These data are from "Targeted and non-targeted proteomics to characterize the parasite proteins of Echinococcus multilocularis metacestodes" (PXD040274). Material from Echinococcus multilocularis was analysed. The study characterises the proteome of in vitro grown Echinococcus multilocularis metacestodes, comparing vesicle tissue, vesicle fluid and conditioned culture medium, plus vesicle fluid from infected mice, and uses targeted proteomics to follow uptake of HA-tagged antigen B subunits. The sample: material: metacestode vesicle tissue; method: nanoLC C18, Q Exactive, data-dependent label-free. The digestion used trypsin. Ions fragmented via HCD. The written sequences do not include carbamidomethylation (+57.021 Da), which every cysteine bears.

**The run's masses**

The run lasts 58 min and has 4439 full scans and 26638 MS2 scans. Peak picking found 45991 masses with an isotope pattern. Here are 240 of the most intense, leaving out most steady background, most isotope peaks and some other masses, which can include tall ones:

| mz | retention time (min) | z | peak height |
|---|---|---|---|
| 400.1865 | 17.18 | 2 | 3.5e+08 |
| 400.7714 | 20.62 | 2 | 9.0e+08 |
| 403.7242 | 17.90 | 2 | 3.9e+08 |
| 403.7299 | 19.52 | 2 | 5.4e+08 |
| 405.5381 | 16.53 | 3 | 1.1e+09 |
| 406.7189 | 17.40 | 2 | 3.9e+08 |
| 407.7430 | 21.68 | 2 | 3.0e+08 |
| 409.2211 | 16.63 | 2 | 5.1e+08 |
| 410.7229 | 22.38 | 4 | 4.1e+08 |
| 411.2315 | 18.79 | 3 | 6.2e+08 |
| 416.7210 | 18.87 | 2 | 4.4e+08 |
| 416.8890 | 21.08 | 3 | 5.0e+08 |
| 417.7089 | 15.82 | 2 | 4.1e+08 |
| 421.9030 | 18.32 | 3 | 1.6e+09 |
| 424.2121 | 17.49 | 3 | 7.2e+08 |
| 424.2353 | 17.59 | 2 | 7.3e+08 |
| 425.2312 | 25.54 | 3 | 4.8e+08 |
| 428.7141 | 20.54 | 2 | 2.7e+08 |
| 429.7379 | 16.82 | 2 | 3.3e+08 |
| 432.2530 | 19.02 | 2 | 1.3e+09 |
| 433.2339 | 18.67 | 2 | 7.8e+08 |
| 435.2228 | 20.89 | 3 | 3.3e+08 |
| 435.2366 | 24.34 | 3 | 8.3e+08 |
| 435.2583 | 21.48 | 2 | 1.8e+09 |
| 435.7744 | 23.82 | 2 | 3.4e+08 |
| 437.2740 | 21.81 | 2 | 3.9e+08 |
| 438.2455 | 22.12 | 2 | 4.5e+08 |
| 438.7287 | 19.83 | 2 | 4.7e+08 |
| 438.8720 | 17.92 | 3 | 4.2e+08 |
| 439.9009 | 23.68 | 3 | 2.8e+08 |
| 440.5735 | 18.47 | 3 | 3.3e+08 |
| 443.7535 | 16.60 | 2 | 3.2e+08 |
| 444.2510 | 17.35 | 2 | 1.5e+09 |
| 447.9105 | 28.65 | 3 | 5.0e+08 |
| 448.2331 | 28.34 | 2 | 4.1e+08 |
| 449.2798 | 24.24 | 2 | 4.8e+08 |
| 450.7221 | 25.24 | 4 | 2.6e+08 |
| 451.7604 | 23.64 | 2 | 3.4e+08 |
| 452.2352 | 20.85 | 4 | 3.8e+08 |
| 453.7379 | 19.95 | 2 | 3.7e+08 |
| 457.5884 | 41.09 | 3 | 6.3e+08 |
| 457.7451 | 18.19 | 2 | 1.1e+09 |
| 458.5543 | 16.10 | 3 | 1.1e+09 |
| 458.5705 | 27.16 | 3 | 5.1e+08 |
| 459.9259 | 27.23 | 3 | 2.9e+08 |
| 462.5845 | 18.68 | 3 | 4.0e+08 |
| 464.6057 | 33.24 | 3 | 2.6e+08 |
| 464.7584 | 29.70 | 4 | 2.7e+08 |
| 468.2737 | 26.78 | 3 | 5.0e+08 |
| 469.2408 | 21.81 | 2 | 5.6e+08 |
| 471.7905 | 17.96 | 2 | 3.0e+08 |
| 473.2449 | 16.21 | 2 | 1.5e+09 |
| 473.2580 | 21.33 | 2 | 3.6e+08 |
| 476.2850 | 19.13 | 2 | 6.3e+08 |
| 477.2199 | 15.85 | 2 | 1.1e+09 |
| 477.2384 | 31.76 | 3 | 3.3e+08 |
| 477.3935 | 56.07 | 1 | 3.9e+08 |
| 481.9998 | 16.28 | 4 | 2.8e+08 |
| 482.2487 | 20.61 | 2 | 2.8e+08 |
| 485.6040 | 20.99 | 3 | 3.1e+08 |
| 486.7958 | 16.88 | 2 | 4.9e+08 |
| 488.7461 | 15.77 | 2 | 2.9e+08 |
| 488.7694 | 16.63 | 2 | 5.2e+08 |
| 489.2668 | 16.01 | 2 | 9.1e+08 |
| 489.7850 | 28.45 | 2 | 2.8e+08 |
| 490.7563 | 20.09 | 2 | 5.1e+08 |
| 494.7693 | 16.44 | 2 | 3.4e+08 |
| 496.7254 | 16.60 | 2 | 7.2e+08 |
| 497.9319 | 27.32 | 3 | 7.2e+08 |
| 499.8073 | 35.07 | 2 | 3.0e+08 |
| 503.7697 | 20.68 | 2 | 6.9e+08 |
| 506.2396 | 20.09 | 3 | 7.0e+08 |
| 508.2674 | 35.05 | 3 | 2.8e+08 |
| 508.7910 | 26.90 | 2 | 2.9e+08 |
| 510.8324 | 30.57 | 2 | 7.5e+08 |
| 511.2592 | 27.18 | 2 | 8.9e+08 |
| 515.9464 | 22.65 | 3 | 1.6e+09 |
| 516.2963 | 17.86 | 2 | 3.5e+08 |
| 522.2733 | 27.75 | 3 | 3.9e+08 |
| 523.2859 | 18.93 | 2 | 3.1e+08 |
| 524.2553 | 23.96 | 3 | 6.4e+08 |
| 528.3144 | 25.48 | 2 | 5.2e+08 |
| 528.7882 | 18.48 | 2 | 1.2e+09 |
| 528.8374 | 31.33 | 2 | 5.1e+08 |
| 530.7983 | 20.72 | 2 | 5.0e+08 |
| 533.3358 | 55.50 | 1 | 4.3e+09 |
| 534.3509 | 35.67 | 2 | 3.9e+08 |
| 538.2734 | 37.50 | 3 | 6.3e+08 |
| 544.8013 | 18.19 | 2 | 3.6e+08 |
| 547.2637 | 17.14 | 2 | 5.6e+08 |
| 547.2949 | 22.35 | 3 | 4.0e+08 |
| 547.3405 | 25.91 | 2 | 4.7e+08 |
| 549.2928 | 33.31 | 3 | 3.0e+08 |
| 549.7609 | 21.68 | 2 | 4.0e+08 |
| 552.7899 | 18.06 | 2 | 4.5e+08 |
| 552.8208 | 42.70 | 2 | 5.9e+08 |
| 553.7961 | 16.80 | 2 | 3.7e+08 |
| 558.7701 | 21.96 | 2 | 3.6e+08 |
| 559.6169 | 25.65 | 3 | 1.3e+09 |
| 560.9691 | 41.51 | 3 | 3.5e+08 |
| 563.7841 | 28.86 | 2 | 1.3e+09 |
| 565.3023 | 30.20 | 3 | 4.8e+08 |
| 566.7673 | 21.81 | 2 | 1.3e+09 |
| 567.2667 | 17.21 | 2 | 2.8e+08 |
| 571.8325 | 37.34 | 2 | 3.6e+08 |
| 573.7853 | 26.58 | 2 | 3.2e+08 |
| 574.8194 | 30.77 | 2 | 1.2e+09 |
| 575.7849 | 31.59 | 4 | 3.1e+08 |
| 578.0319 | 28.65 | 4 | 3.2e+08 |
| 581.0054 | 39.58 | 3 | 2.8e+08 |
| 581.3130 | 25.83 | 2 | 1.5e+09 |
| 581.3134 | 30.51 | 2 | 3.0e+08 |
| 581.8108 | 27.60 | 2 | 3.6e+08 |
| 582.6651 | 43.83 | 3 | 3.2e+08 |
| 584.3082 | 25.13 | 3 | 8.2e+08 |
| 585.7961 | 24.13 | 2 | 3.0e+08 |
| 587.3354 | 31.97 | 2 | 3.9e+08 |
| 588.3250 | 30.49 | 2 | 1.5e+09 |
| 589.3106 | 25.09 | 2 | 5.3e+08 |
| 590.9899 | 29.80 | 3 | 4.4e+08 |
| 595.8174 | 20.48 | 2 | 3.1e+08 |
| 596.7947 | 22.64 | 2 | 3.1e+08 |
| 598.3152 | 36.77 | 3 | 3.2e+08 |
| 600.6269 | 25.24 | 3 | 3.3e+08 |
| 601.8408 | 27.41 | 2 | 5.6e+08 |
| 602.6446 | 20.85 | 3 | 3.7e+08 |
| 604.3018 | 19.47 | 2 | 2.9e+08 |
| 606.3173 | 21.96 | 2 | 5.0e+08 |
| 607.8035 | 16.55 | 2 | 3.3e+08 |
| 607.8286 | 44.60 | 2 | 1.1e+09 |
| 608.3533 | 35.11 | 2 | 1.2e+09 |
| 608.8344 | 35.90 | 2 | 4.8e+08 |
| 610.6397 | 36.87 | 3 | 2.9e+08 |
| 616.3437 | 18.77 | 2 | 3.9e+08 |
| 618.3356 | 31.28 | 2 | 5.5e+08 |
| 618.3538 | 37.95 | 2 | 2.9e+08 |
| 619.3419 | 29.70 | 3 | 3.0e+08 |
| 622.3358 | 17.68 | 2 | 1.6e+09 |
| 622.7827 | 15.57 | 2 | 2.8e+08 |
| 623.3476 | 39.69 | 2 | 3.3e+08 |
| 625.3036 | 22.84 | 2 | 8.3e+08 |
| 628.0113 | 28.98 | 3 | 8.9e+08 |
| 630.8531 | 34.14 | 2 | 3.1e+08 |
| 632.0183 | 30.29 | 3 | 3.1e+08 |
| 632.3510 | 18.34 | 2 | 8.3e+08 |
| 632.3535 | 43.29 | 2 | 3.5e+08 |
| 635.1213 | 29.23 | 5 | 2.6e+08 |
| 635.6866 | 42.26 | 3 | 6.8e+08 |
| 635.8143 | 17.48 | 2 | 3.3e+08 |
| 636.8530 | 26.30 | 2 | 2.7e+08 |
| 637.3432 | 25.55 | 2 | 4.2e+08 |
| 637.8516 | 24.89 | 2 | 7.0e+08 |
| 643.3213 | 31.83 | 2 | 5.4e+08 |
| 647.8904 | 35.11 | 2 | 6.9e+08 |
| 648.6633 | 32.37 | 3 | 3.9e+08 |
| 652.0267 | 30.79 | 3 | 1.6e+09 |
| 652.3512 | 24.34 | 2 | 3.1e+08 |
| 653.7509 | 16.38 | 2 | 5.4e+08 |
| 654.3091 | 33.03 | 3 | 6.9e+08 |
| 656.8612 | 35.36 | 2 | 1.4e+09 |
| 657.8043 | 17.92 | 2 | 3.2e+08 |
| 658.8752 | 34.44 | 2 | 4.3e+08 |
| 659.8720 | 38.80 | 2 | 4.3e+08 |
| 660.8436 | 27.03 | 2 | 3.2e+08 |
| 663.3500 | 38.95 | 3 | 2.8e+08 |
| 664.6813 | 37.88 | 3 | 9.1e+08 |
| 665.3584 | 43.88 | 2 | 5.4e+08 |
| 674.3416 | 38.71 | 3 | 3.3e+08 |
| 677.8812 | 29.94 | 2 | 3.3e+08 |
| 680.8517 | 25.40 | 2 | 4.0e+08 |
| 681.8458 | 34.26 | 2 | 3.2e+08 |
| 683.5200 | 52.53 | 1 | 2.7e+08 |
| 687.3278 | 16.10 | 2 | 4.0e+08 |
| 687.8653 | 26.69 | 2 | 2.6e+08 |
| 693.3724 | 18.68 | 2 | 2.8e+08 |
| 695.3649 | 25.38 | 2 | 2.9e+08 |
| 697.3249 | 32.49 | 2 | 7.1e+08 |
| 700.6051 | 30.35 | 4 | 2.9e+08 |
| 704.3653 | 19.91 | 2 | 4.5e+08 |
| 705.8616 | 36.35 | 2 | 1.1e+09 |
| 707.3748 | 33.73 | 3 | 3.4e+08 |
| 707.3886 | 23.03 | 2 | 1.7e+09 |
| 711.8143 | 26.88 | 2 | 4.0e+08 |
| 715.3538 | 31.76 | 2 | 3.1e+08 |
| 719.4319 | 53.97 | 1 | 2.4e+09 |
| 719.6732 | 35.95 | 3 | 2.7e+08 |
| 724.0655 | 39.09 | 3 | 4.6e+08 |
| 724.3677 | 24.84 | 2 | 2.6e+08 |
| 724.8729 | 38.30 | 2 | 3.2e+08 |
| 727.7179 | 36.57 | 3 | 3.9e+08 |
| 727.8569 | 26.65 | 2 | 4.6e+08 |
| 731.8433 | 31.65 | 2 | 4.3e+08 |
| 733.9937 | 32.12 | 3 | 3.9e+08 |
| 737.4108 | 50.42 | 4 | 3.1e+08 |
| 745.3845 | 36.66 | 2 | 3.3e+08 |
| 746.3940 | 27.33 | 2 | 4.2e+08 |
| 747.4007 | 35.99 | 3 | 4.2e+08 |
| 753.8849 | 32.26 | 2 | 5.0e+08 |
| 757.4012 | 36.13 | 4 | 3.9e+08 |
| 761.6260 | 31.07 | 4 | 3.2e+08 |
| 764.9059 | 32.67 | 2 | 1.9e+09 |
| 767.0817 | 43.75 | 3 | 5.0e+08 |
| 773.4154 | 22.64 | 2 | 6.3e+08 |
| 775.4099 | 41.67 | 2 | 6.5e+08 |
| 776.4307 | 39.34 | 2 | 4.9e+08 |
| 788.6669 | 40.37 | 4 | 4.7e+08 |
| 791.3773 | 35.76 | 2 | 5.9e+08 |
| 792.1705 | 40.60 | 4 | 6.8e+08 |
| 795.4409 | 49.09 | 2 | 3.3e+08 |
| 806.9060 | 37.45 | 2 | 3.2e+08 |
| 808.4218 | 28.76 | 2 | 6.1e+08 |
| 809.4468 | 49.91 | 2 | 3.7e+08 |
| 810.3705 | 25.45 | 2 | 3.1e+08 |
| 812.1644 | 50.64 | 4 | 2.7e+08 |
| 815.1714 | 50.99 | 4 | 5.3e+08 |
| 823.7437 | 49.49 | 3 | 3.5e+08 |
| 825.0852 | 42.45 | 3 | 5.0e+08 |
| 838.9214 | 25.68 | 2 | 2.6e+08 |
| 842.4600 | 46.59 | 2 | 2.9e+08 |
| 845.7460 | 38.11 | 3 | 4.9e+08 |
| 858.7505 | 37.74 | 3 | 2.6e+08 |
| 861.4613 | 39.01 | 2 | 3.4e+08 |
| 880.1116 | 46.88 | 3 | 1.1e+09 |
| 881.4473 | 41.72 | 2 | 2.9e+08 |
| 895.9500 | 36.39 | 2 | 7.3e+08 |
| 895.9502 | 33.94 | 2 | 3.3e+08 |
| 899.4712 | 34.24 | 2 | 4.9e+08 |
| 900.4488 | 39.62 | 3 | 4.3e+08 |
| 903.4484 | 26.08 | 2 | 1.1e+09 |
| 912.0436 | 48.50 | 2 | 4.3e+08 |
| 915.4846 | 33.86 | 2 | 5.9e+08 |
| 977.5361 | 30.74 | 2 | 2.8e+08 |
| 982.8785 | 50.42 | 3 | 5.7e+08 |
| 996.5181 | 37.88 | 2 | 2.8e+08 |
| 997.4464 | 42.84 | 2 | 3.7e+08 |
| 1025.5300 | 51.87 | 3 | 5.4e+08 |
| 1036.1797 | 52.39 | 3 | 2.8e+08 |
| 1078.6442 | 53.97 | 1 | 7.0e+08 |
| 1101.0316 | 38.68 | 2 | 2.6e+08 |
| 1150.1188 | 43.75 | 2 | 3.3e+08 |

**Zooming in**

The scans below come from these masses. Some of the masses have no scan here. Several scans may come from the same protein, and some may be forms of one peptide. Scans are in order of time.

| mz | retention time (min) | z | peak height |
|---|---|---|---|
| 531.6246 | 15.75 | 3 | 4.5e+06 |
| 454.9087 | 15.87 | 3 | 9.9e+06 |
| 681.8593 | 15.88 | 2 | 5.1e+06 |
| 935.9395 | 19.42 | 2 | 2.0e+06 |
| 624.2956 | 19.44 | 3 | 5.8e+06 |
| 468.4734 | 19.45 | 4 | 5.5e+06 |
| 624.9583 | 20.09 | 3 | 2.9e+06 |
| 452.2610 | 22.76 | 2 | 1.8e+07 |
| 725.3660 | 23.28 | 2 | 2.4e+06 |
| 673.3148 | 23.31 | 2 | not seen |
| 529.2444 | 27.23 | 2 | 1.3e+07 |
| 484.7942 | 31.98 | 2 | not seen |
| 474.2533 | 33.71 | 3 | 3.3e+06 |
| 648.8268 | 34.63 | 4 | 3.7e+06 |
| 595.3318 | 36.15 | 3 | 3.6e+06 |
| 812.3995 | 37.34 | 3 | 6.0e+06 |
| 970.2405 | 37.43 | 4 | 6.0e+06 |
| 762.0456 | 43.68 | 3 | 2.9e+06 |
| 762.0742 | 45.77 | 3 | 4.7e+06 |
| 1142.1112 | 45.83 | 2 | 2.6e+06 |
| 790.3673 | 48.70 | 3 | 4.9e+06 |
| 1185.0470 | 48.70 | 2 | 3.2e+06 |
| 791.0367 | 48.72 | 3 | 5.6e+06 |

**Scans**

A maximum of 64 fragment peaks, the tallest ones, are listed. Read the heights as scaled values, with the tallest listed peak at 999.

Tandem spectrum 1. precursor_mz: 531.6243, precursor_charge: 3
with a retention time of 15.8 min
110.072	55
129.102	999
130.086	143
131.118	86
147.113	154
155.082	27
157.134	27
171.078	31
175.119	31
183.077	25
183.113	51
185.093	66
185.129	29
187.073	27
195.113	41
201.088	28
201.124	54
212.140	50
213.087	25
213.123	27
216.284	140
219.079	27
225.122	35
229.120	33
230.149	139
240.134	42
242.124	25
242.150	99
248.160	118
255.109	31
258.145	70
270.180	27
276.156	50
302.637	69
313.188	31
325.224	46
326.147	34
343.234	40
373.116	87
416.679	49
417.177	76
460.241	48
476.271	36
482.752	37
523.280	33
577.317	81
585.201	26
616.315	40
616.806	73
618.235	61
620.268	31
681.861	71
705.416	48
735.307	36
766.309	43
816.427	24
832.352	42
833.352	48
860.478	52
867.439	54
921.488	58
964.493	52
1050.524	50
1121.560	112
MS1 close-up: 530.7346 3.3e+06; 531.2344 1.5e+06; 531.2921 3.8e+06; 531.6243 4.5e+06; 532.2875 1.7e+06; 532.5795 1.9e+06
Fragment annotation:
| m/z | ion |
|---|---|
| 129.102 | y1-H2O |
| 130.086 | y1-NH3 |
| 147.113 | y1 |
| 212.140 | b2-H2O |
| 213.123 | b2-NH3 |
| 230.149 | b2 |
| 258.145 | y2-H2O |
| 276.156 | y2 |
| 313.188 | int. LQA |
| 325.224 | b3-H2O |
| 343.234 | b3 |
| 476.271 | y4 |
| 577.317 | y5 |
| 616.315 | y11-H2O++ |
| 616.806 | y11-NH3++ |
| 681.861 | y12++ |
| 705.416 | y6 |
| 921.488 | y8 |
| 1050.524 | y9 |
| 1121.560 | y10 |
Putative peptide: TKLQAESEKTSLEK at M+1
Conf.: secure
Could also be: none found

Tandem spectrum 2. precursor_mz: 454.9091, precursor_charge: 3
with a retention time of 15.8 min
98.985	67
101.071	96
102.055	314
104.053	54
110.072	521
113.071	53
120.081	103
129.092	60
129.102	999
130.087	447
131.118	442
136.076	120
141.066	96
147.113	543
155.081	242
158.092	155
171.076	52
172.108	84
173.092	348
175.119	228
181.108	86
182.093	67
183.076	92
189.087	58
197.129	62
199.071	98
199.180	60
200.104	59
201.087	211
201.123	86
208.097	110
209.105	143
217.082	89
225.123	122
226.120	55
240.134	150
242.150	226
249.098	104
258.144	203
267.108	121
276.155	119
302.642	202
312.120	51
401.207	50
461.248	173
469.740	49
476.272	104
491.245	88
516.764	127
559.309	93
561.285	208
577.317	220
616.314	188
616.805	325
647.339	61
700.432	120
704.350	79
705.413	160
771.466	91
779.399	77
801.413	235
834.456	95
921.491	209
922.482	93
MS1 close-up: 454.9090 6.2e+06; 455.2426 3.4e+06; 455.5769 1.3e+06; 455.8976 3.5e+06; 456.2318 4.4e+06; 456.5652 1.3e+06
Fragment annotation:
| m/z | ion |
|---|---|
| 101.071 | immonium Q |
| 102.055 | immonium E |
| 129.102 | y1-H2O |
| 130.087 | y1-NH3 |
| 147.113 | y1 |
| 225.123 | b2-NH3 |
| 242.150 | b2 |
| 258.144 | y2-H2O |
| 276.155 | y2 |
| 461.248 | y8++ |
| 476.272 | y4 |
| 516.764 | y9-H2O++ |
| 559.309 | y5-H2O |
| 561.285 | y10++ |
| 577.317 | y5 |
| 616.314 | y11-H2O++ |
| 616.805 | y11-NH3++ |
| 705.413 | y6 |
| 834.456 | y7 |
| 921.491 | y8 |
Putative peptide: LQAESEKTSLEK
Conf.: secure
Could also be: none found

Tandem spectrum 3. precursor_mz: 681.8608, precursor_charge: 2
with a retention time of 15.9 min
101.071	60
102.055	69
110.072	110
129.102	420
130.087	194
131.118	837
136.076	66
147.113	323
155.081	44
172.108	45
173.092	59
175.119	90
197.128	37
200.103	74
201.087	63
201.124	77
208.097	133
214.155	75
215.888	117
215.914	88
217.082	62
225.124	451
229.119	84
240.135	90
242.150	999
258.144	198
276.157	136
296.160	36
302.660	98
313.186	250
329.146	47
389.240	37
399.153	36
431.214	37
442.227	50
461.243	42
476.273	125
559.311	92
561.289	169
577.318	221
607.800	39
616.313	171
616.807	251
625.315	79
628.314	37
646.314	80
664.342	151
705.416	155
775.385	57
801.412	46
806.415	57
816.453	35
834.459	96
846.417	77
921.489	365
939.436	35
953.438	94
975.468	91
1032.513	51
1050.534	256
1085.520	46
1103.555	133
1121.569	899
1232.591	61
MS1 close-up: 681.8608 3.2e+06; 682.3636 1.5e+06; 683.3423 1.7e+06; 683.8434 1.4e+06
Same neutral mass as scan 2, in a different charge state and at about the same time. Recurring here: scan 2's y2, y4, y5, y6, y7, y8, y8++ and y10++.
Fragment annotation:
| m/z | ion |
|---|---|
| 101.071 | immonium Q |
| 102.055 | immonium E |
| 129.102 | y1-H2O |
| 130.087 | y1-NH3 |
| 147.113 | y1 |
| 172.108 | int. QA-CO |
| 173.092 | int. AE-CO |
| 200.103 | int. QA |
| 201.087 | int. AE |
| 201.124 | int. SL |
| 214.155 | a2 |
| 217.082 | int. ES |
| 225.124 | b2-NH3 |
| 242.150 | b2 |
| 258.144 | y2-H2O |
| 276.157 | y2 |
| 296.160 | b3-NH3 |
| 313.186 | b3 |
| 329.146 | int. QAE |
| 389.240 | y3 |
| 431.214 | int. TSLE |
| 442.227 | b4 |
| 461.243 | y8++ |
| 476.273 | y4 |
| 559.311 | y5-H2O |
| 561.289 | y10++ |
| 577.318 | y5 |
| 616.313 | y11-H2O++ |
| 616.807 | y11-NH3++ |
| 625.315 | y11++ |
| 705.416 | y6 |
| 816.453 | y7-H2O |
| 834.459 | y7 |
| 921.489 | y8 |
| 1032.513 | y9-H2O |
| 1050.534 | y9 |
| 1103.555 | y10-H2O |
| 1121.569 | y10 |
| 1232.591 | y11-NH3 |
Putative peptide: LQAESEKTSLEK
Conf.: secure
Could also be: none found

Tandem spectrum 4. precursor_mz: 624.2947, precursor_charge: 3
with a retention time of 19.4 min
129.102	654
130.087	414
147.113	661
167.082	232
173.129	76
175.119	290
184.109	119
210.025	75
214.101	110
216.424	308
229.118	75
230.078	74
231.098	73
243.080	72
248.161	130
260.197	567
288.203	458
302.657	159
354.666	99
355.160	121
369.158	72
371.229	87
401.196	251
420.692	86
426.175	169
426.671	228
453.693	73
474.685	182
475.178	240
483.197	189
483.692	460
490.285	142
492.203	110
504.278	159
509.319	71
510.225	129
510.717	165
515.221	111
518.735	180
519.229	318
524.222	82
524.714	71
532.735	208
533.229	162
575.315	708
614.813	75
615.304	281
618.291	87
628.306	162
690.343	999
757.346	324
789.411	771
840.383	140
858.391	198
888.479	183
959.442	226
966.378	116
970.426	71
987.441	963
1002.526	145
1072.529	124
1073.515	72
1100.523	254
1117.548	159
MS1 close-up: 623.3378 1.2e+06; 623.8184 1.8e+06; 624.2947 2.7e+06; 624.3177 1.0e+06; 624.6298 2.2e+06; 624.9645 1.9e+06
Fragment annotation:
| m/z | ion |
|---|---|
| 175.119 | y1 |
| 230.078 | int. DN |
| 243.080 | b2-NH3 |
| 288.203 | y2 |
| 369.158 | b6-NH3++ |
| 426.175 | b7-H2O++ |
| 426.671 | b7-NH3++ |
| 483.197 | b8-H2O++ |
| 483.692 | b8-NH3++ |
| 492.203 | b8++ |
| 504.278 | y4 |
| 532.735 | b9-H2O++ |
| 533.229 | b9-NH3++ |
| 575.315 | y5 |
| 618.291 | precursor-H2O+++ |
| 690.343 | y6 |
| 789.411 | y7 |
| 888.479 | y8 |
| 966.378 | b8-NH3 |
| 1002.526 | y9 |
| 1100.523 | y10-NH3 |
| 1117.548 | y10 |
Putative peptide: QMDKNHDNVVDASEIR
Conf.: secure
Could also be: none found

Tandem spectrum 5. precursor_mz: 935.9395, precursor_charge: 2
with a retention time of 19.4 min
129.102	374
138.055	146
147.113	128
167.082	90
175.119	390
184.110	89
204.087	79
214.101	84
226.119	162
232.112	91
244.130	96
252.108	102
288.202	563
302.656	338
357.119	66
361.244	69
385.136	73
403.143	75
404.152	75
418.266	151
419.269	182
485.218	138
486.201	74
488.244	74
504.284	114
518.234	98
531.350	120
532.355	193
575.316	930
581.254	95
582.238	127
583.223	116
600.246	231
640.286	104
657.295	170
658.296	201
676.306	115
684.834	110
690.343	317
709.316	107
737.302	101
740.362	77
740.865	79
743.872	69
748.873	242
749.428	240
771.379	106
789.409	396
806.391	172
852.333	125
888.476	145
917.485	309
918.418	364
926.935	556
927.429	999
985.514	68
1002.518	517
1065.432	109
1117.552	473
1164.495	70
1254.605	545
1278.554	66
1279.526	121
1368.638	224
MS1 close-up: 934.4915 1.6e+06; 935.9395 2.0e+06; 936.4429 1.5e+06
Same neutral mass as scan 4, at another charge and at about the same time. Recurring here: that scan's y2, y4, y5, y6, y7, y8, y9 and y10.
Fragment annotation:
| m/z | ion |
|---|---|
| 175.119 | y1 |
| 232.112 | a2 |
| 244.130 | int. DK |
| 252.108 | int. NH |
| 288.202 | y2 |
| 357.119 | b3-H2O |
| 403.143 | int. DASE |
| 485.218 | b4-H2O |
| 486.201 | b4-NH3 |
| 504.284 | y4 |
| 575.316 | y5 |
| 600.246 | b5-NH3 |
| 676.306 | y12-NH3++ |
| 684.834 | y12++ |
| 690.343 | y6 |
| 737.302 | b6-NH3 |
| 740.362 | y13-NH3++ |
| 740.865 | y13-NH3++ M+1 |
| 748.873 | y13++ |
| 789.409 | y7 |
| 806.391 | y14++ |
| 852.333 | b7-NH3 |
| 888.476 | y8 |
| 926.935 | precursor-H2O++ |
| 927.429 | precursor-NH3++ |
| 1002.518 | y9 |
| 1065.432 | b9-NH3 |
| 1117.552 | y10 |
| 1164.495 | b10-NH3 |
| 1254.605 | y11 |
| 1278.554 | b11-H2O |
| 1279.526 | b11-NH3 |
| 1368.638 | y12 |
Putative peptide: QMDKNHDNVVDASEIR
Conf.: secure
Could also be: none found

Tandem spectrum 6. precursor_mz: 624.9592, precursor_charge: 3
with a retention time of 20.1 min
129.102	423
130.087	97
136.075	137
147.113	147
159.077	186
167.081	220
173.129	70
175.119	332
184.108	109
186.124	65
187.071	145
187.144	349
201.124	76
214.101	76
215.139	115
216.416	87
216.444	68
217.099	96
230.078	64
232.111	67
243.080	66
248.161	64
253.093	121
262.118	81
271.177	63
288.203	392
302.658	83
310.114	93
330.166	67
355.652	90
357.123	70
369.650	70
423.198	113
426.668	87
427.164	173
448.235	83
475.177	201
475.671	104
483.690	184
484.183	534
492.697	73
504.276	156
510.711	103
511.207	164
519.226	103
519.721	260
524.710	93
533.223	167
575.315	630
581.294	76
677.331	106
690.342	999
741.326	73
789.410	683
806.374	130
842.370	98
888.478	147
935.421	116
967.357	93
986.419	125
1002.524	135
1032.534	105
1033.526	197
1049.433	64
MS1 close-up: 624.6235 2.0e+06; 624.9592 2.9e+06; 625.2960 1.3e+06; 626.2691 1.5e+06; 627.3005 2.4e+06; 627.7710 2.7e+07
Fragment annotation:
| m/z | ion |
|---|---|
| 159.077 | int. AS |
| 175.119 | y1 |
| 187.071 | int. DA |
| 230.078 | int. DN |
| 232.111 | a2 |
| 243.080 | b2-NH3 |
| 253.093 | int. N[+0.9840]H |
| 271.177 | y2-NH3 |
| 288.203 | y2 |
| 330.166 | int. SEI |
| 357.123 | b3-H2O |
| 369.650 | b6-NH3++ |
| 426.668 | b7-H2O++ |
| 427.164 | b7-NH3++ |
| 483.690 | b8-H2O++ |
| 484.183 | b8-NH3++ |
| 492.697 | b8++ |
| 504.276 | y4 |
| 533.223 | b9-H2O++ |
| 575.315 | y5 |
| 690.342 | y6 |
| 789.410 | y7 |
| 888.478 | y8 |
| 967.357 | b8-NH3 |
| 1002.524 | y9 |
Putative peptide: QMDKN[+0.9840]HDNVVDASEIR at M+1
Conf.: probable
Could also be: none found

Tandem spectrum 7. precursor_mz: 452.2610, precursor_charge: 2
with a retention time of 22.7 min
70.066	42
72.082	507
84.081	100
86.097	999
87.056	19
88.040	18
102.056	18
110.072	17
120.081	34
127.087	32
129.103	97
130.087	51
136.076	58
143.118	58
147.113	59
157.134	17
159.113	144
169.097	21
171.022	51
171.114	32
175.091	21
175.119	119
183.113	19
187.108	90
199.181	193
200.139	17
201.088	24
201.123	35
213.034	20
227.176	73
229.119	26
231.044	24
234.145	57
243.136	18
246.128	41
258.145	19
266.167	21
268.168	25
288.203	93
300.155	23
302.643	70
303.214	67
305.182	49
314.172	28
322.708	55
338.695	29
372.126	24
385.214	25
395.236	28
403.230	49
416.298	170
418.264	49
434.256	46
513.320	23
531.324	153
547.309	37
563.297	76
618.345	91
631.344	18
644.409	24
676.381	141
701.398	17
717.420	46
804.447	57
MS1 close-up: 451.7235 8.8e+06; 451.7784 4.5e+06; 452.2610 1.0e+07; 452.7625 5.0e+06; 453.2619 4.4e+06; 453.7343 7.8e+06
Fragment annotation:
| m/z | ion |
|---|---|
| 72.082 | immonium V |
| 84.081 | immonium K-NH3 |
| 86.097 | immonium L/I |
| 102.056 | immonium E |
| 129.103 | y1-H2O |
| 130.087 | y1-NH3 |
| 143.118 | int. VA-CO |
| 147.113 | y1 |
| 159.113 | a2 |
| 169.097 | b2-H2O |
| 171.114 | int. VA |
| 187.108 | b2 |
| 201.088 | int. AE |
| 201.123 | y4-NH3++ |
| 234.145 | y2 |
| 243.136 | int. EL |
| 258.145 | int. SVA |
| 268.168 | b3-H2O |
| 300.155 | int. VAE |
| 305.182 | y3 |
| 314.172 | int. AEL |
| 418.264 | y4 |
| 547.309 | y5 |
| 618.345 | y6 |
| 717.420 | y7 |
| 804.447 | y8 |
Putative peptide: VSVAELASK
Conf.: secure
Could also be: none found

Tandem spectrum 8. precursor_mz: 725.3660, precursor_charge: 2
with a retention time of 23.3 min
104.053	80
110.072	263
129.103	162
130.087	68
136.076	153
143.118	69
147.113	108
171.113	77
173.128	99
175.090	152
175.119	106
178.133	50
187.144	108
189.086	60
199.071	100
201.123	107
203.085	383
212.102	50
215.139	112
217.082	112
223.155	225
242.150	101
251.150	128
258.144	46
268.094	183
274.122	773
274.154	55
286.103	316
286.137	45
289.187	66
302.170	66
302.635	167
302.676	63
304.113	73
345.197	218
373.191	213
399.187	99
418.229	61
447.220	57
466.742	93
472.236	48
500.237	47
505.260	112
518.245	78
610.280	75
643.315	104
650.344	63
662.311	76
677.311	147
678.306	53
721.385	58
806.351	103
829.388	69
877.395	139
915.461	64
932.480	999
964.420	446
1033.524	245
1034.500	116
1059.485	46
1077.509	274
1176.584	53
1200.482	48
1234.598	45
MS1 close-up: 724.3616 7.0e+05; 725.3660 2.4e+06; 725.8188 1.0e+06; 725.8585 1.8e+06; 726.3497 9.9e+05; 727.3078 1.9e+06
Fragment annotation:
| m/z | ion |
|---|---|
| 175.119 | y1 |
| 189.086 | a2 |
| 199.071 | b2-H2O |
| 217.082 | b2 |
| 286.103 | b3-H2O |
| 302.170 | int. TSL |
| 304.113 | b3 |
| 399.187 | b4-H2O |
| 466.742 | y9++ |
| 500.237 | b5-H2O |
| 518.245 | b5 |
| 650.344 | y6 |
| 721.385 | y7 |
| 915.461 | y9-NH3 |
| 932.480 | y9 |
| 1033.524 | y10 |
Putative peptide: DTSLTPNASSTLSR
Conf.: secure
Could also be: none found
Probably co-isolated: MAAVISAEGDSEAAK (2+, m/z 725.35): y1 147.113, b2 203.085, b3 274.122, y3 289.187, b4 373.191, y4 418.229, y5 505.260, y7 677.311, y8 806.351, y9 877.395, y10 964.420, y11 1077.509

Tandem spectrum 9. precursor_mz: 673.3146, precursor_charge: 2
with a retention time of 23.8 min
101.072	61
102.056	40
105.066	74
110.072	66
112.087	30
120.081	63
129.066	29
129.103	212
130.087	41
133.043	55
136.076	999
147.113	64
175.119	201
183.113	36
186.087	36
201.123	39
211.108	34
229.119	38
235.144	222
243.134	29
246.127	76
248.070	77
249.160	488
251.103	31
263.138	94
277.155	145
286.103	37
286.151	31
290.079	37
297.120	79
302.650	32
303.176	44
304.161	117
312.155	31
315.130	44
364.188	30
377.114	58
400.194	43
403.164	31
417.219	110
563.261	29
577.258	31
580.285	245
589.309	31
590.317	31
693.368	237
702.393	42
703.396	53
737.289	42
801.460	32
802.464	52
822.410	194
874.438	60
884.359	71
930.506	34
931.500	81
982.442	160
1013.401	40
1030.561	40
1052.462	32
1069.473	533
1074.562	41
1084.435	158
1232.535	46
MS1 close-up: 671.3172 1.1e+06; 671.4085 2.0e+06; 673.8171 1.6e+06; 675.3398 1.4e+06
Fragment annotation:
| m/z | ion |
|---|---|
| 101.072 | immonium Q |
| 102.056 | immonium E |
| 112.087 | immonium R-NH3 |
| 133.043 | immonium C(cam) |
| 136.076 | immonium Y |
| 175.119 | y1 |
| 243.134 | int. EL |
| 248.070 | int. SC |
| 249.160 | a2 |
| 251.103 | int. YS |
| 277.155 | b2 |
| 286.151 | y2-NH3 |
| 290.079 | int. CE |
| 303.176 | y2 |
| 364.188 | b3 |
| 377.114 | int. SCE |
| 400.194 | y3-NH3 |
| 403.164 | int. CEL |
| 417.219 | y3 |
| 563.261 | y4-NH3 |
| 580.285 | y4 |
| 693.368 | y5 |
| 822.410 | y6 |
| 982.442 | y7 |
| 1069.473 | y8 |
| 1232.535 | y9 |
Putative peptide: LYSCELYNQR
Conf.: secure
Could also be: none found
Probably co-isolated: YVAEFCTGDER (2+, m/z 673.79): b2 263.138, y2 304.161, y5 577.258, y6 737.289, y7 884.359, y8 1013.401, y9 1084.435

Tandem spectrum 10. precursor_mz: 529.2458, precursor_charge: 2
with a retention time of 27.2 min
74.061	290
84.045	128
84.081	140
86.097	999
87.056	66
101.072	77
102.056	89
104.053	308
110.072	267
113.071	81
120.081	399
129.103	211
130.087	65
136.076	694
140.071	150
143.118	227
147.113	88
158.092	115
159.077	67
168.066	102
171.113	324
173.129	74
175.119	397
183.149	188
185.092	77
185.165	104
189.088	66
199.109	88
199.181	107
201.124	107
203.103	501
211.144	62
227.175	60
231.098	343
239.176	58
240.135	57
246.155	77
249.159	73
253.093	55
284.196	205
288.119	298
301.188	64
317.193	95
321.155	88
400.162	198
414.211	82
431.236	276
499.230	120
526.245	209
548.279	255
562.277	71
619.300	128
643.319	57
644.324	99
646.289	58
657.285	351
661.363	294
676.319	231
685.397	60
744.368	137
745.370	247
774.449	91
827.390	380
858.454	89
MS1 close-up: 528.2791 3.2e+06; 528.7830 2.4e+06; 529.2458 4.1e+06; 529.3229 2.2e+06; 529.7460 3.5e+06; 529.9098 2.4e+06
Fragment annotation:
| m/z | ion |
|---|---|
| 74.061 | a1 |
| 84.045 | immonium E-H2O |
| 86.097 | immonium L/I |
| 102.056 | immonium E |
| 104.053 | immonium M |
| 136.076 | immonium Y |
| 143.118 | int. GI-CO |
| 158.092 | y1-NH3 |
| 171.113 | int. GI |
| 175.119 | y1 |
| 203.103 | a2 |
| 231.098 | b2 |
| 288.119 | b3 |
| 321.155 | y2-NH3 |
| 526.245 | y4 |
| 657.285 | y5 |
| 827.390 | y7 |
Putative peptide: TEGIMGMYR
Conf.: secure
Could also be: none found

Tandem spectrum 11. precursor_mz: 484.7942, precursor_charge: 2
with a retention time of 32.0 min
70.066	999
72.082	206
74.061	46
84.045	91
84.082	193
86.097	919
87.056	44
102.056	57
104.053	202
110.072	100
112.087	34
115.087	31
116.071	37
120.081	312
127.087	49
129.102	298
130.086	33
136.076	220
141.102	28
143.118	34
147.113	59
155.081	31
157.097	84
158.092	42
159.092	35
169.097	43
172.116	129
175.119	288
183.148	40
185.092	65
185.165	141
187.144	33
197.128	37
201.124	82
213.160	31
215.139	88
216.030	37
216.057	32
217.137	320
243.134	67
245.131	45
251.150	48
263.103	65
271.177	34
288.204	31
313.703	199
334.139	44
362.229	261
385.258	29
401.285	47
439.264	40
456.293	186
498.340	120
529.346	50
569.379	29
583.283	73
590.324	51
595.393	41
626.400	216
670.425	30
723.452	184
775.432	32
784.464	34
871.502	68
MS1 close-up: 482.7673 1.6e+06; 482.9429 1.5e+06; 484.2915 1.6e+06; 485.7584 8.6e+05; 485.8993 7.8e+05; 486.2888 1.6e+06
Fragment annotation:
| m/z | ion |
|---|---|
| 70.066 | immonium P |
| 84.045 | immonium Q-NH3 |
| 86.097 | immonium L/I |
| 104.053 | immonium M |
| 112.087 | immonium R-NH3 |
| 158.092 | y1-NH3 |
| 175.119 | y1 |
| 217.137 | a2 |
| 245.131 | b2 |
| 271.177 | y2-NH3 |
| 288.204 | y2 |
| 313.703 | y5++ |
| 362.229 | y6++ |
| 401.285 | y3 |
| 529.346 | y4 |
| 626.400 | y5 |
| 723.452 | y6 |
Putative peptide: MLPPQLLR at M+1
Conf.: probable
Could also be: ELLEVPIR (outside chance)

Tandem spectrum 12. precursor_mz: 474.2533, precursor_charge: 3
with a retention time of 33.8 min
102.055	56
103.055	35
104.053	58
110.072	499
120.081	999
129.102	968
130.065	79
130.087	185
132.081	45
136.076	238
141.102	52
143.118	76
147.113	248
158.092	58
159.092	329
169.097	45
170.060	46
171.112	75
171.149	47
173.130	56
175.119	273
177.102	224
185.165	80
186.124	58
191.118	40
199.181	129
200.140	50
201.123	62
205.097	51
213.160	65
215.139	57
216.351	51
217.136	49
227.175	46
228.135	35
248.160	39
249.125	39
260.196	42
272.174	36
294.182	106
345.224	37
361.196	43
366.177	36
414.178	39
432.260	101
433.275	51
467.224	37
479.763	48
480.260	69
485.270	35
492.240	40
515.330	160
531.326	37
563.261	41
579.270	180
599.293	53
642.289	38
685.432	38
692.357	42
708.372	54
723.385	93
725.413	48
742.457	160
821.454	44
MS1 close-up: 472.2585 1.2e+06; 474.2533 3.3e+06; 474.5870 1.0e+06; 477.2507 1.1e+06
Fragment annotation:
| m/z | ion |
|---|---|
| 102.055 | immonium E |
| 110.072 | immonium H |
| 120.081 | immonium F |
| 129.102 | y1-H2O |
| 130.087 | y1-NH3 |
| 147.113 | y1 |
| 158.092 | b3-H2O++ |
| 159.092 | immonium W |
| 169.097 | b2-NH3 |
| 186.124 | b2 |
| 294.182 | y2 |
| 366.177 | int. HLD |
| 414.178 | int. FEH |
| 479.763 | y7++ |
| 480.260 | y3 |
| 599.293 | b5 |
| 708.372 | y5 |
| 821.454 | y6 |
Putative peptide: GKFEHLDLWFK at M+1
Conf.: probable
Could also be: none found

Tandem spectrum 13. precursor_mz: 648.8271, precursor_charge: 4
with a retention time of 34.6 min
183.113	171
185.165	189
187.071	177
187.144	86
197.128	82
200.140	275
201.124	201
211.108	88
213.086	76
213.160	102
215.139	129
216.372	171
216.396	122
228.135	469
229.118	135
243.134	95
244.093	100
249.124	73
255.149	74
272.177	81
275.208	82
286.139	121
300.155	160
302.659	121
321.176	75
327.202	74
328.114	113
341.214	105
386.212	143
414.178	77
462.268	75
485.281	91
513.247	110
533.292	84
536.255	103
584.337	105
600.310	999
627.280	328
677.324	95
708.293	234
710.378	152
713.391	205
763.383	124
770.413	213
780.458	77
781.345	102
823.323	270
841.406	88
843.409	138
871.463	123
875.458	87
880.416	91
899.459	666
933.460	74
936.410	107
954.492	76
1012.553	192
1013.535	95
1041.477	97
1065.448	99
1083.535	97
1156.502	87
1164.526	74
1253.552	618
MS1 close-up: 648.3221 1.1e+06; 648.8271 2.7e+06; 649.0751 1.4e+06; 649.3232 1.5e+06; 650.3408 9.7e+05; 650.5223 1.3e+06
Fragment annotation:
| m/z | ion |
|---|---|
| 275.208 | y2 |
| 286.139 | int. AVD |
| 300.155 | int. IGE |
| 327.202 | int. VQV |
| 328.114 | int. PDD |
| 386.212 | b4 |
| 485.281 | b5 |
| 533.292 | y4 |
| 600.310 | b6 |
| 627.280 | y10++ |
| 713.391 | b7 |
| 763.383 | y6 |
| 770.413 | b8 |
| 871.463 | a9 |
| 899.459 | b9 |
| 1012.553 | b10 |
| 1041.477 | y8 |
| 1156.502 | y9 |
| 1253.552 | y10 |
Putative peptide: RASAVDIGELVQVPDDYTEEEKK at M+1
Conf.: secure
Could also be: none found

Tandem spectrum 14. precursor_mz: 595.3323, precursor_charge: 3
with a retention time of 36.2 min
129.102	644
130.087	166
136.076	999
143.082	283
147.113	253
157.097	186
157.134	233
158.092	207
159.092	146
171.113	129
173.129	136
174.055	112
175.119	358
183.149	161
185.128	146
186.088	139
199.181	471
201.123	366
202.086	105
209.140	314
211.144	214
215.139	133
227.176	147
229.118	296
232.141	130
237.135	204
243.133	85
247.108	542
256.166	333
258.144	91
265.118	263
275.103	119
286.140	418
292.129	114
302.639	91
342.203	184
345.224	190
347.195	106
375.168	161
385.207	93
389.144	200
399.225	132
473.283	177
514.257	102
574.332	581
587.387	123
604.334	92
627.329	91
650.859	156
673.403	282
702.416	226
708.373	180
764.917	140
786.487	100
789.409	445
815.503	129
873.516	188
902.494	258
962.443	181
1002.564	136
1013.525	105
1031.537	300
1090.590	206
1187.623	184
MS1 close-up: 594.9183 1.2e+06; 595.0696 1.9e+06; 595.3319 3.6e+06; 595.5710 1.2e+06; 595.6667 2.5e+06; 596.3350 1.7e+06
Fragment annotation:
| m/z | ion |
|---|---|
| 129.102 | y1-H2O |
| 130.087 | y1-NH3 |
| 143.082 | b2 |
| 147.113 | y1 |
| 256.166 | b3 |
| 258.144 | y2-H2O |
| 286.140 | int. DLG |
| 342.203 | int. LLD |
| 347.195 | y3 |
| 385.207 | int. DLGV |
| 399.225 | int. LDLG |
| 604.334 | y5 |
| 650.859 | y12++ |
| 708.373 | y13++ |
| 764.917 | y14++ |
| 789.409 | y7 |
| 902.494 | y8 |
| 1013.525 | y9-H2O |
| 1031.537 | y9 |
| 1187.623 | y11 |
Putative peptide: AALLDLGVEIGQKEAEK
Conf.: secure
Could also be: none found

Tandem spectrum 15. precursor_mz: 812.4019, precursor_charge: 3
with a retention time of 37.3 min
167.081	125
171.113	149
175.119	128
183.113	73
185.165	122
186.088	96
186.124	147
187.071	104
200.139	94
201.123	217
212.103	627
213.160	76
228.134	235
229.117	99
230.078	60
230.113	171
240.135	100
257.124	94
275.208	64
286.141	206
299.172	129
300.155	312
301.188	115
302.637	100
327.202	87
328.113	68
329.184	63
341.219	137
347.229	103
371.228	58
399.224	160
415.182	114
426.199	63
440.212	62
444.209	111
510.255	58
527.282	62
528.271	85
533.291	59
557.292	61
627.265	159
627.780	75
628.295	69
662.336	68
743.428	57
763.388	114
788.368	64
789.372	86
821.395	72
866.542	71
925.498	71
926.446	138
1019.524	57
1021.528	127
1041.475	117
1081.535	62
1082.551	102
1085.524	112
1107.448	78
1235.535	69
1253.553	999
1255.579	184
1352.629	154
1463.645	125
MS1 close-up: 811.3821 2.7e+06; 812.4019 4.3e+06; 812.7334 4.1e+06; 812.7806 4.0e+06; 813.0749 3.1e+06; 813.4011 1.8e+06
Fragment annotation:
| m/z | ion |
|---|---|
| 212.103 | b3-H2O |
| 230.113 | b3 |
| 275.208 | y2 |
| 286.141 | int. AVD |
| 300.155 | int. IGE |
| 301.188 | a4 |
| 327.202 | int. VQV |
| 328.113 | int. PDD |
| 329.184 | b4 |
| 341.219 | int. LVQ |
| 399.224 | int. AVDI |
| 415.182 | int. DIGE |
| 426.199 | b5-H2O |
| 440.212 | int. QVPD |
| 444.209 | b5 |
| 533.291 | y4 |
| 557.292 | b6 |
| 662.336 | y5 |
| 763.388 | y6 |
| 926.446 | y7 |
| 1041.475 | y8 |
| 1235.535 | y10-H2O |
| 1253.553 | y10 |
| 1352.629 | y11 |
| 1463.645 | y12-NH3 |
Putative peptide: ASAVDIGELVQVPDDYTEEEKK
Conf.: secure
Could also be: none found

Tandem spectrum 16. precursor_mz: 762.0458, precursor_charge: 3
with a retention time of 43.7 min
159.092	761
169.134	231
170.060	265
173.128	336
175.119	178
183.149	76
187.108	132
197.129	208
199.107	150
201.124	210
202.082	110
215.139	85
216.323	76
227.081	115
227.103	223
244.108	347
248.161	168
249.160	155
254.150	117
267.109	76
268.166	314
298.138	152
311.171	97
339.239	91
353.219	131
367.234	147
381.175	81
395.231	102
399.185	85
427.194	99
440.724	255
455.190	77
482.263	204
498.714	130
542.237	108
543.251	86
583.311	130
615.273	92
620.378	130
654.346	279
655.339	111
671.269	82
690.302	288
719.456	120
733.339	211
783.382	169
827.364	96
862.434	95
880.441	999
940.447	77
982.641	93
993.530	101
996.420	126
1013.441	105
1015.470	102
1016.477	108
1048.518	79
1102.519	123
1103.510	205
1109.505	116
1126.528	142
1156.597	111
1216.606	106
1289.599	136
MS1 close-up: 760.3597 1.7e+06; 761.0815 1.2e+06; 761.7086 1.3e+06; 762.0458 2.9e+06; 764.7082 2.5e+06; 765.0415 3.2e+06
Fragment annotation:
| m/z | ion |
|---|---|
| 159.092 | immonium W |
| 244.108 | b2 |
| 248.161 | y2 |
| 298.138 | int. PEA |
| 395.231 | y3 |
| 399.185 | int. PEAT |
| 440.724 | y8++ |
| 482.263 | y4 |
| 543.251 | b5 |
| 583.311 | y5 |
| 654.346 | y6 |
| 783.382 | y7 |
| 862.434 | y8-H2O |
| 880.441 | y8 |
| 993.530 | y9 |
| 1013.441 | b9 |
| 1048.518 | y19++ |
| 1126.528 | b10 |
| 1156.597 | y10 |
| 1289.599 | b11 |
Putative peptide: WGVEAFGHEIYIPEATSFTK at M+2
Conf.: secure
Could also be: none found

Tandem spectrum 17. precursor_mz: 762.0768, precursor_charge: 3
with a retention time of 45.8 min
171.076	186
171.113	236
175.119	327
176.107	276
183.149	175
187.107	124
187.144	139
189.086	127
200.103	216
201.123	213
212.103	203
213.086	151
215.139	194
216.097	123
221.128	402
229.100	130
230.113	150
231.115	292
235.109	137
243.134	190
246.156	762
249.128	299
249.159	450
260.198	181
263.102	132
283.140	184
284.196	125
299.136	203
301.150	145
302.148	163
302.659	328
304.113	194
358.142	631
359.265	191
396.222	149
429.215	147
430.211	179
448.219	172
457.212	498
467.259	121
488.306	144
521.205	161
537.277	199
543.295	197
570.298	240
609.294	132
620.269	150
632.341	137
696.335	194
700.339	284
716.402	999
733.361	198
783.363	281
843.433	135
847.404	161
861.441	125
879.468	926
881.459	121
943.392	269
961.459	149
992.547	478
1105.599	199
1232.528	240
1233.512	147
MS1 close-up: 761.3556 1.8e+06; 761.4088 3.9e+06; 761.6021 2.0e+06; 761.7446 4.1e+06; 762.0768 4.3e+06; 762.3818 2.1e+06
Fragment annotation:
| m/z | ion |
|---|---|
| 200.103 | int. AGA |
| 212.103 | int. TAG-H2O |
| 221.128 | a2 |
| 230.113 | int. TAG |
| 231.115 | b2-H2O |
| 249.128 | b2 |
| 260.198 | y2 |
| 301.150 | int. TAGA |
| 302.148 | b3-H2O |
| 358.142 | int. PME |
| 359.265 | y3 |
| 430.211 | b5-H2O |
| 448.219 | b5 |
| 457.212 | int. PMEV |
| 488.306 | y4 |
| 521.205 | int. YPME |
| 543.295 | b6-H2O |
| 570.298 | int. PMEVL |
| 632.341 | b7 |
| 716.402 | y6 |
| 843.433 | b10-H2O |
| 861.441 | b10 |
| 879.468 | y7 |
| 992.547 | y8 |
Putative peptide: FTAGALAGATSQTLIYPMEVLK at M+2
Conf.: probable
Could also be: none found

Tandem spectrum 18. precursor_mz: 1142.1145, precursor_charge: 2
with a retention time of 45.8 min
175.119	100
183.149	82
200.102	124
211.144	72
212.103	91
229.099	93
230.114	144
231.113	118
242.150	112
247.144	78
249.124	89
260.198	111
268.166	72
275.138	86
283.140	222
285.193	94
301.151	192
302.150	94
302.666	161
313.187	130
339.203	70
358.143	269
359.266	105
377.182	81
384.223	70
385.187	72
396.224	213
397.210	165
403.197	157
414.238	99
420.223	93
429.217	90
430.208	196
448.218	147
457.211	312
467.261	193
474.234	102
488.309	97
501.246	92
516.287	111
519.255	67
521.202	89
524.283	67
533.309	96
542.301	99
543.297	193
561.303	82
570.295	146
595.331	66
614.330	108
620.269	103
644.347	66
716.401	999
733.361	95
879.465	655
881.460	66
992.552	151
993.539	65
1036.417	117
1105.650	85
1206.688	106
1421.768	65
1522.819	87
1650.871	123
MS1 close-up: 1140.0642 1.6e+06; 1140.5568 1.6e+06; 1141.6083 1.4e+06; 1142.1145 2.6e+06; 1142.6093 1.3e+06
Fragment annotation:
| m/z | ion |
|---|---|
| 200.102 | int. AGA |
| 212.103 | int. QT-H2O |
| 229.099 | int. PM |
| 230.114 | int. QT |
| 231.113 | b2-H2O |
| 242.150 | int. GAL |
| 249.124 | b2 |
| 260.198 | y2 |
| 301.151 | int. TAGA |
| 302.150 | b3-H2O |
| 313.187 | int. AGAL |
| 358.143 | int. PME |
| 359.266 | y3 |
| 377.182 | b4 |
| 420.223 | a5 |
| 430.208 | b5-H2O |
| 448.218 | b5 |
| 457.211 | int. PMEV |
| 488.309 | y4 |
| 533.309 | a6 |
| 543.297 | b6-H2O |
| 561.303 | b6 |
| 570.295 | int. PMEVL |
| 614.330 | b7-H2O |
| 716.401 | y6 |
| 879.465 | y7 |
| 992.552 | y8 |
| 1206.688 | y10 |
| 1421.768 | y12 |
| 1522.819 | y13 |
| 1650.871 | y15 |
Putative peptide: FTAGALAGATSQTLIYPMEVLK at M+1
Conf.: secure
Could also be: none found

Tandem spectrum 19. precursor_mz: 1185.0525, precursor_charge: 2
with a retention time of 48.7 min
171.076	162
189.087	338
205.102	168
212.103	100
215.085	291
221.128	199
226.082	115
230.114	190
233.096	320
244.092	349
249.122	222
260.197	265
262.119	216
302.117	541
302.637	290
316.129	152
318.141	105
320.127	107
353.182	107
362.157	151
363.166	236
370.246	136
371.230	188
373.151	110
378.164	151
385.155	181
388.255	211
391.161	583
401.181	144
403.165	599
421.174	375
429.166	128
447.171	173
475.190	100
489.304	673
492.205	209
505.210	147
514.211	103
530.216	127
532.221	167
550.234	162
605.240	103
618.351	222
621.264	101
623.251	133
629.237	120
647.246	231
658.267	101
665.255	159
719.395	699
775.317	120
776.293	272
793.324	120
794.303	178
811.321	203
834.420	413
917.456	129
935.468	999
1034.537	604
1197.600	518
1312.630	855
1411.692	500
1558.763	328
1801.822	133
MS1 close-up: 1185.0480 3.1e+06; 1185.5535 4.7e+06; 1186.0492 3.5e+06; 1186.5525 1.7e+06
Fragment annotation:
| m/z | ion |
|---|---|
| 171.076 | b2-H2O |
| 189.087 | b2 |
| 205.102 | int. TM-CO |
| 212.103 | int. TQ-H2O |
| 215.085 | int. TM-H2O |
| 221.128 | int. TF-CO |
| 226.082 | int. NE-H2O |
| 230.114 | int. TQ |
| 233.096 | int. TM |
| 244.092 | int. NE |
| 249.122 | int. TF |
| 260.197 | y2 |
| 262.119 | int. FN |
| 302.117 | b3-H2O |
| 320.127 | b3 |
| 363.166 | int. TFN |
| 370.246 | y3-H2O |
| 371.230 | y3-NH3 |
| 373.151 | int. FNE-H2O |
| 378.164 | int. VDY |
| 388.255 | y3 |
| 391.161 | int. FNE |
| 403.165 | b4-H2O |
| 421.174 | b4 |
| 447.171 | int. TDTE |
| 489.304 | y4 |
| 550.234 | b5-H2O |
| 618.351 | y5 |
| 665.255 | b6-NH3 |
| 719.395 | y6 |
| 793.324 | b7-H2O |
| 794.303 | b7-NH3 |
| 811.321 | b7 |
| 834.420 | y7 |
| 917.456 | y8-H2O |
| 935.468 | y8 |
| 1034.537 | y9 |
| 1197.600 | y10 |
| 1312.630 | y11 |
| 1411.692 | y12 |
| 1558.763 | y13 |
Putative peptide: STMTFNEFVDYVTDTETQLK
Conf.: secure
Could also be: none found

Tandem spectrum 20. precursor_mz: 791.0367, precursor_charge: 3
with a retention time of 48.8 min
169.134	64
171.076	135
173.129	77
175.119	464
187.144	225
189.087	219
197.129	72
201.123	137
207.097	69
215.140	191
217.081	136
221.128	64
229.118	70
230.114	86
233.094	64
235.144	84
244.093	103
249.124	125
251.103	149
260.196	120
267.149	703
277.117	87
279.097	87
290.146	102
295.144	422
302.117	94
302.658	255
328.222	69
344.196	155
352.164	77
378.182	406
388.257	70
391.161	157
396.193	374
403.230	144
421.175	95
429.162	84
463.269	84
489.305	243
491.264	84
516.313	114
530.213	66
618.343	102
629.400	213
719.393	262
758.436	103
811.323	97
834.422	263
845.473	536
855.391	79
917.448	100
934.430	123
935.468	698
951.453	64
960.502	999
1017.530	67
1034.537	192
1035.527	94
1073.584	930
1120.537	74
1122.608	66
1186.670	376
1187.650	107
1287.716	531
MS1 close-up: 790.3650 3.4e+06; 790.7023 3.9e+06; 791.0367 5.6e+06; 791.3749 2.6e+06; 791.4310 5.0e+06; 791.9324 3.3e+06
Fragment annotation:
| m/z | ion |
|---|---|
| 171.076 | b2-H2O |
| 189.087 | b2 |
| 260.196 | y2 |
| 302.117 | b3-H2O |
| 388.257 | y3 |
| 391.161 | int. FNE |
| 421.175 | b4 |
| 489.305 | y4 |
| 618.343 | y5 |
| 719.393 | y6 |
| 811.323 | b7 |
| 834.422 | y7 |
| 917.448 | y8-H2O |
| 935.468 | y8 |
| 1034.537 | y9 |
Putative peptide: STMTFNEFVDYVTDTETQLK at M+2
Conf.: secure
Could also be: none found

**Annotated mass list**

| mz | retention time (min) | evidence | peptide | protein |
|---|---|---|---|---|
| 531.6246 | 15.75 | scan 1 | TKLQAESEKTSLEK at M+1 | Calcium binding mitochondrial carrier protein (A0A068YDT2) |
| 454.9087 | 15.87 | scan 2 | LQAESEKTSLEK | Calcium binding mitochondrial carrier protein (A0A068YDT2) |
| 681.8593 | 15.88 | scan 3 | LQAESEKTSLEK | Calcium binding mitochondrial carrier protein (A0A068YDT2) |
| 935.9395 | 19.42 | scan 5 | QMDKNHDNVVDASEIR | Calcium binding mitochondrial carrier protein (A0A068YDT2) |
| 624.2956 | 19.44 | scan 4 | QMDKNHDNVVDASEIR | Calcium binding mitochondrial carrier protein (A0A068YDT2) |
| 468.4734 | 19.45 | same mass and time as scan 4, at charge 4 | QMDKNHDNVVDASEIR | Calcium binding mitochondrial carrier protein (A0A068YDT2) |
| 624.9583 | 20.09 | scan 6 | QMDKN[+0.9840]HDNVVDASEIR at M+1 | Calcium binding mitochondrial carrier protein (A0A068YDT2) |
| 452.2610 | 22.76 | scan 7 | VSVAELASK | Calcium binding mitochondrial carrier protein (A0A068YDT2) |
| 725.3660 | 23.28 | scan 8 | DTSLTPNASSTLSR | Rhotekin (A0A068YD21) |
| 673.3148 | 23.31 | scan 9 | LYSCELYNQR | Rhotekin (A0A068YD21) |
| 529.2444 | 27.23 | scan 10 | TEGIMGMYR | Calcium binding mitochondrial carrier protein (A0A068YDT2) |
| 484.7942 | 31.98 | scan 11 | MLPPQLLR at M+1 | Mitochondrial import receptor subunit tom34 (A0A068Y8X6) |
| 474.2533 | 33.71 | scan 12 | GKFEHLDLWFK at M+1 | - |
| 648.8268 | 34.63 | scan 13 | RASAVDIGELVQVPDDYTEEEKK at M+1 | Calcium binding mitochondrial carrier protein (A0A068YDT2) |
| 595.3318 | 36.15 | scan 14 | AALLDLGVEIGQKEAEK | Calcium binding mitochondrial carrier protein (A0A068YDT2) |
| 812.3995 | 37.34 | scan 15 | ASAVDIGELVQVPDDYTEEEKK | Calcium binding mitochondrial carrier protein (A0A068YDT2) |
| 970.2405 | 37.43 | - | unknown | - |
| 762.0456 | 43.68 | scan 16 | WGVEAFGHEIYIPEATSFTK at M+2 | Rhotekin (A0A068YD21) |
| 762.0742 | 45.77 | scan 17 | FTAGALAGATSQTLIYPMEVLK at M+2 | Calcium binding mitochondrial carrier protein (A0A068YDT2) |
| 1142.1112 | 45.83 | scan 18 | FTAGALAGATSQTLIYPMEVLK at M+1 | Calcium binding mitochondrial carrier protein (A0A068YDT2) |
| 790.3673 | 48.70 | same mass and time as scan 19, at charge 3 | STMTFNEFVDYVTDTETQLK | Calcium binding mitochondrial carrier protein (A0A068YDT2) |
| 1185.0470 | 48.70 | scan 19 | STMTFNEFVDYVTDTETQLK | Calcium binding mitochondrial carrier protein (A0A068YDT2) |
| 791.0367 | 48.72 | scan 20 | STMTFNEFVDYVTDTETQLK at M+2 | Calcium binding mitochondrial carrier protein (A0A068YDT2) |

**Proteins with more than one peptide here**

- Scans 1, 2, 3, 4, 5, 6, 7, 10, 13, 14, 15, 17, 18, 19 and 20: 10 peptides of Calcium binding mitochondrial carrier protein (EmuJ_001045600, A0A068YDT2). These scans cover residues 30-38, 62-81, 86-118, 157-179, 284-305, 411-424 and 432-440 of its 469 residues.
- Scans 8, 9 and 16: 3 peptides of Rhotekin (EmuJ_001038900, A0A068YD21). These scans cover residues 115-128, 398-407 and 616-635 of its 672 residues.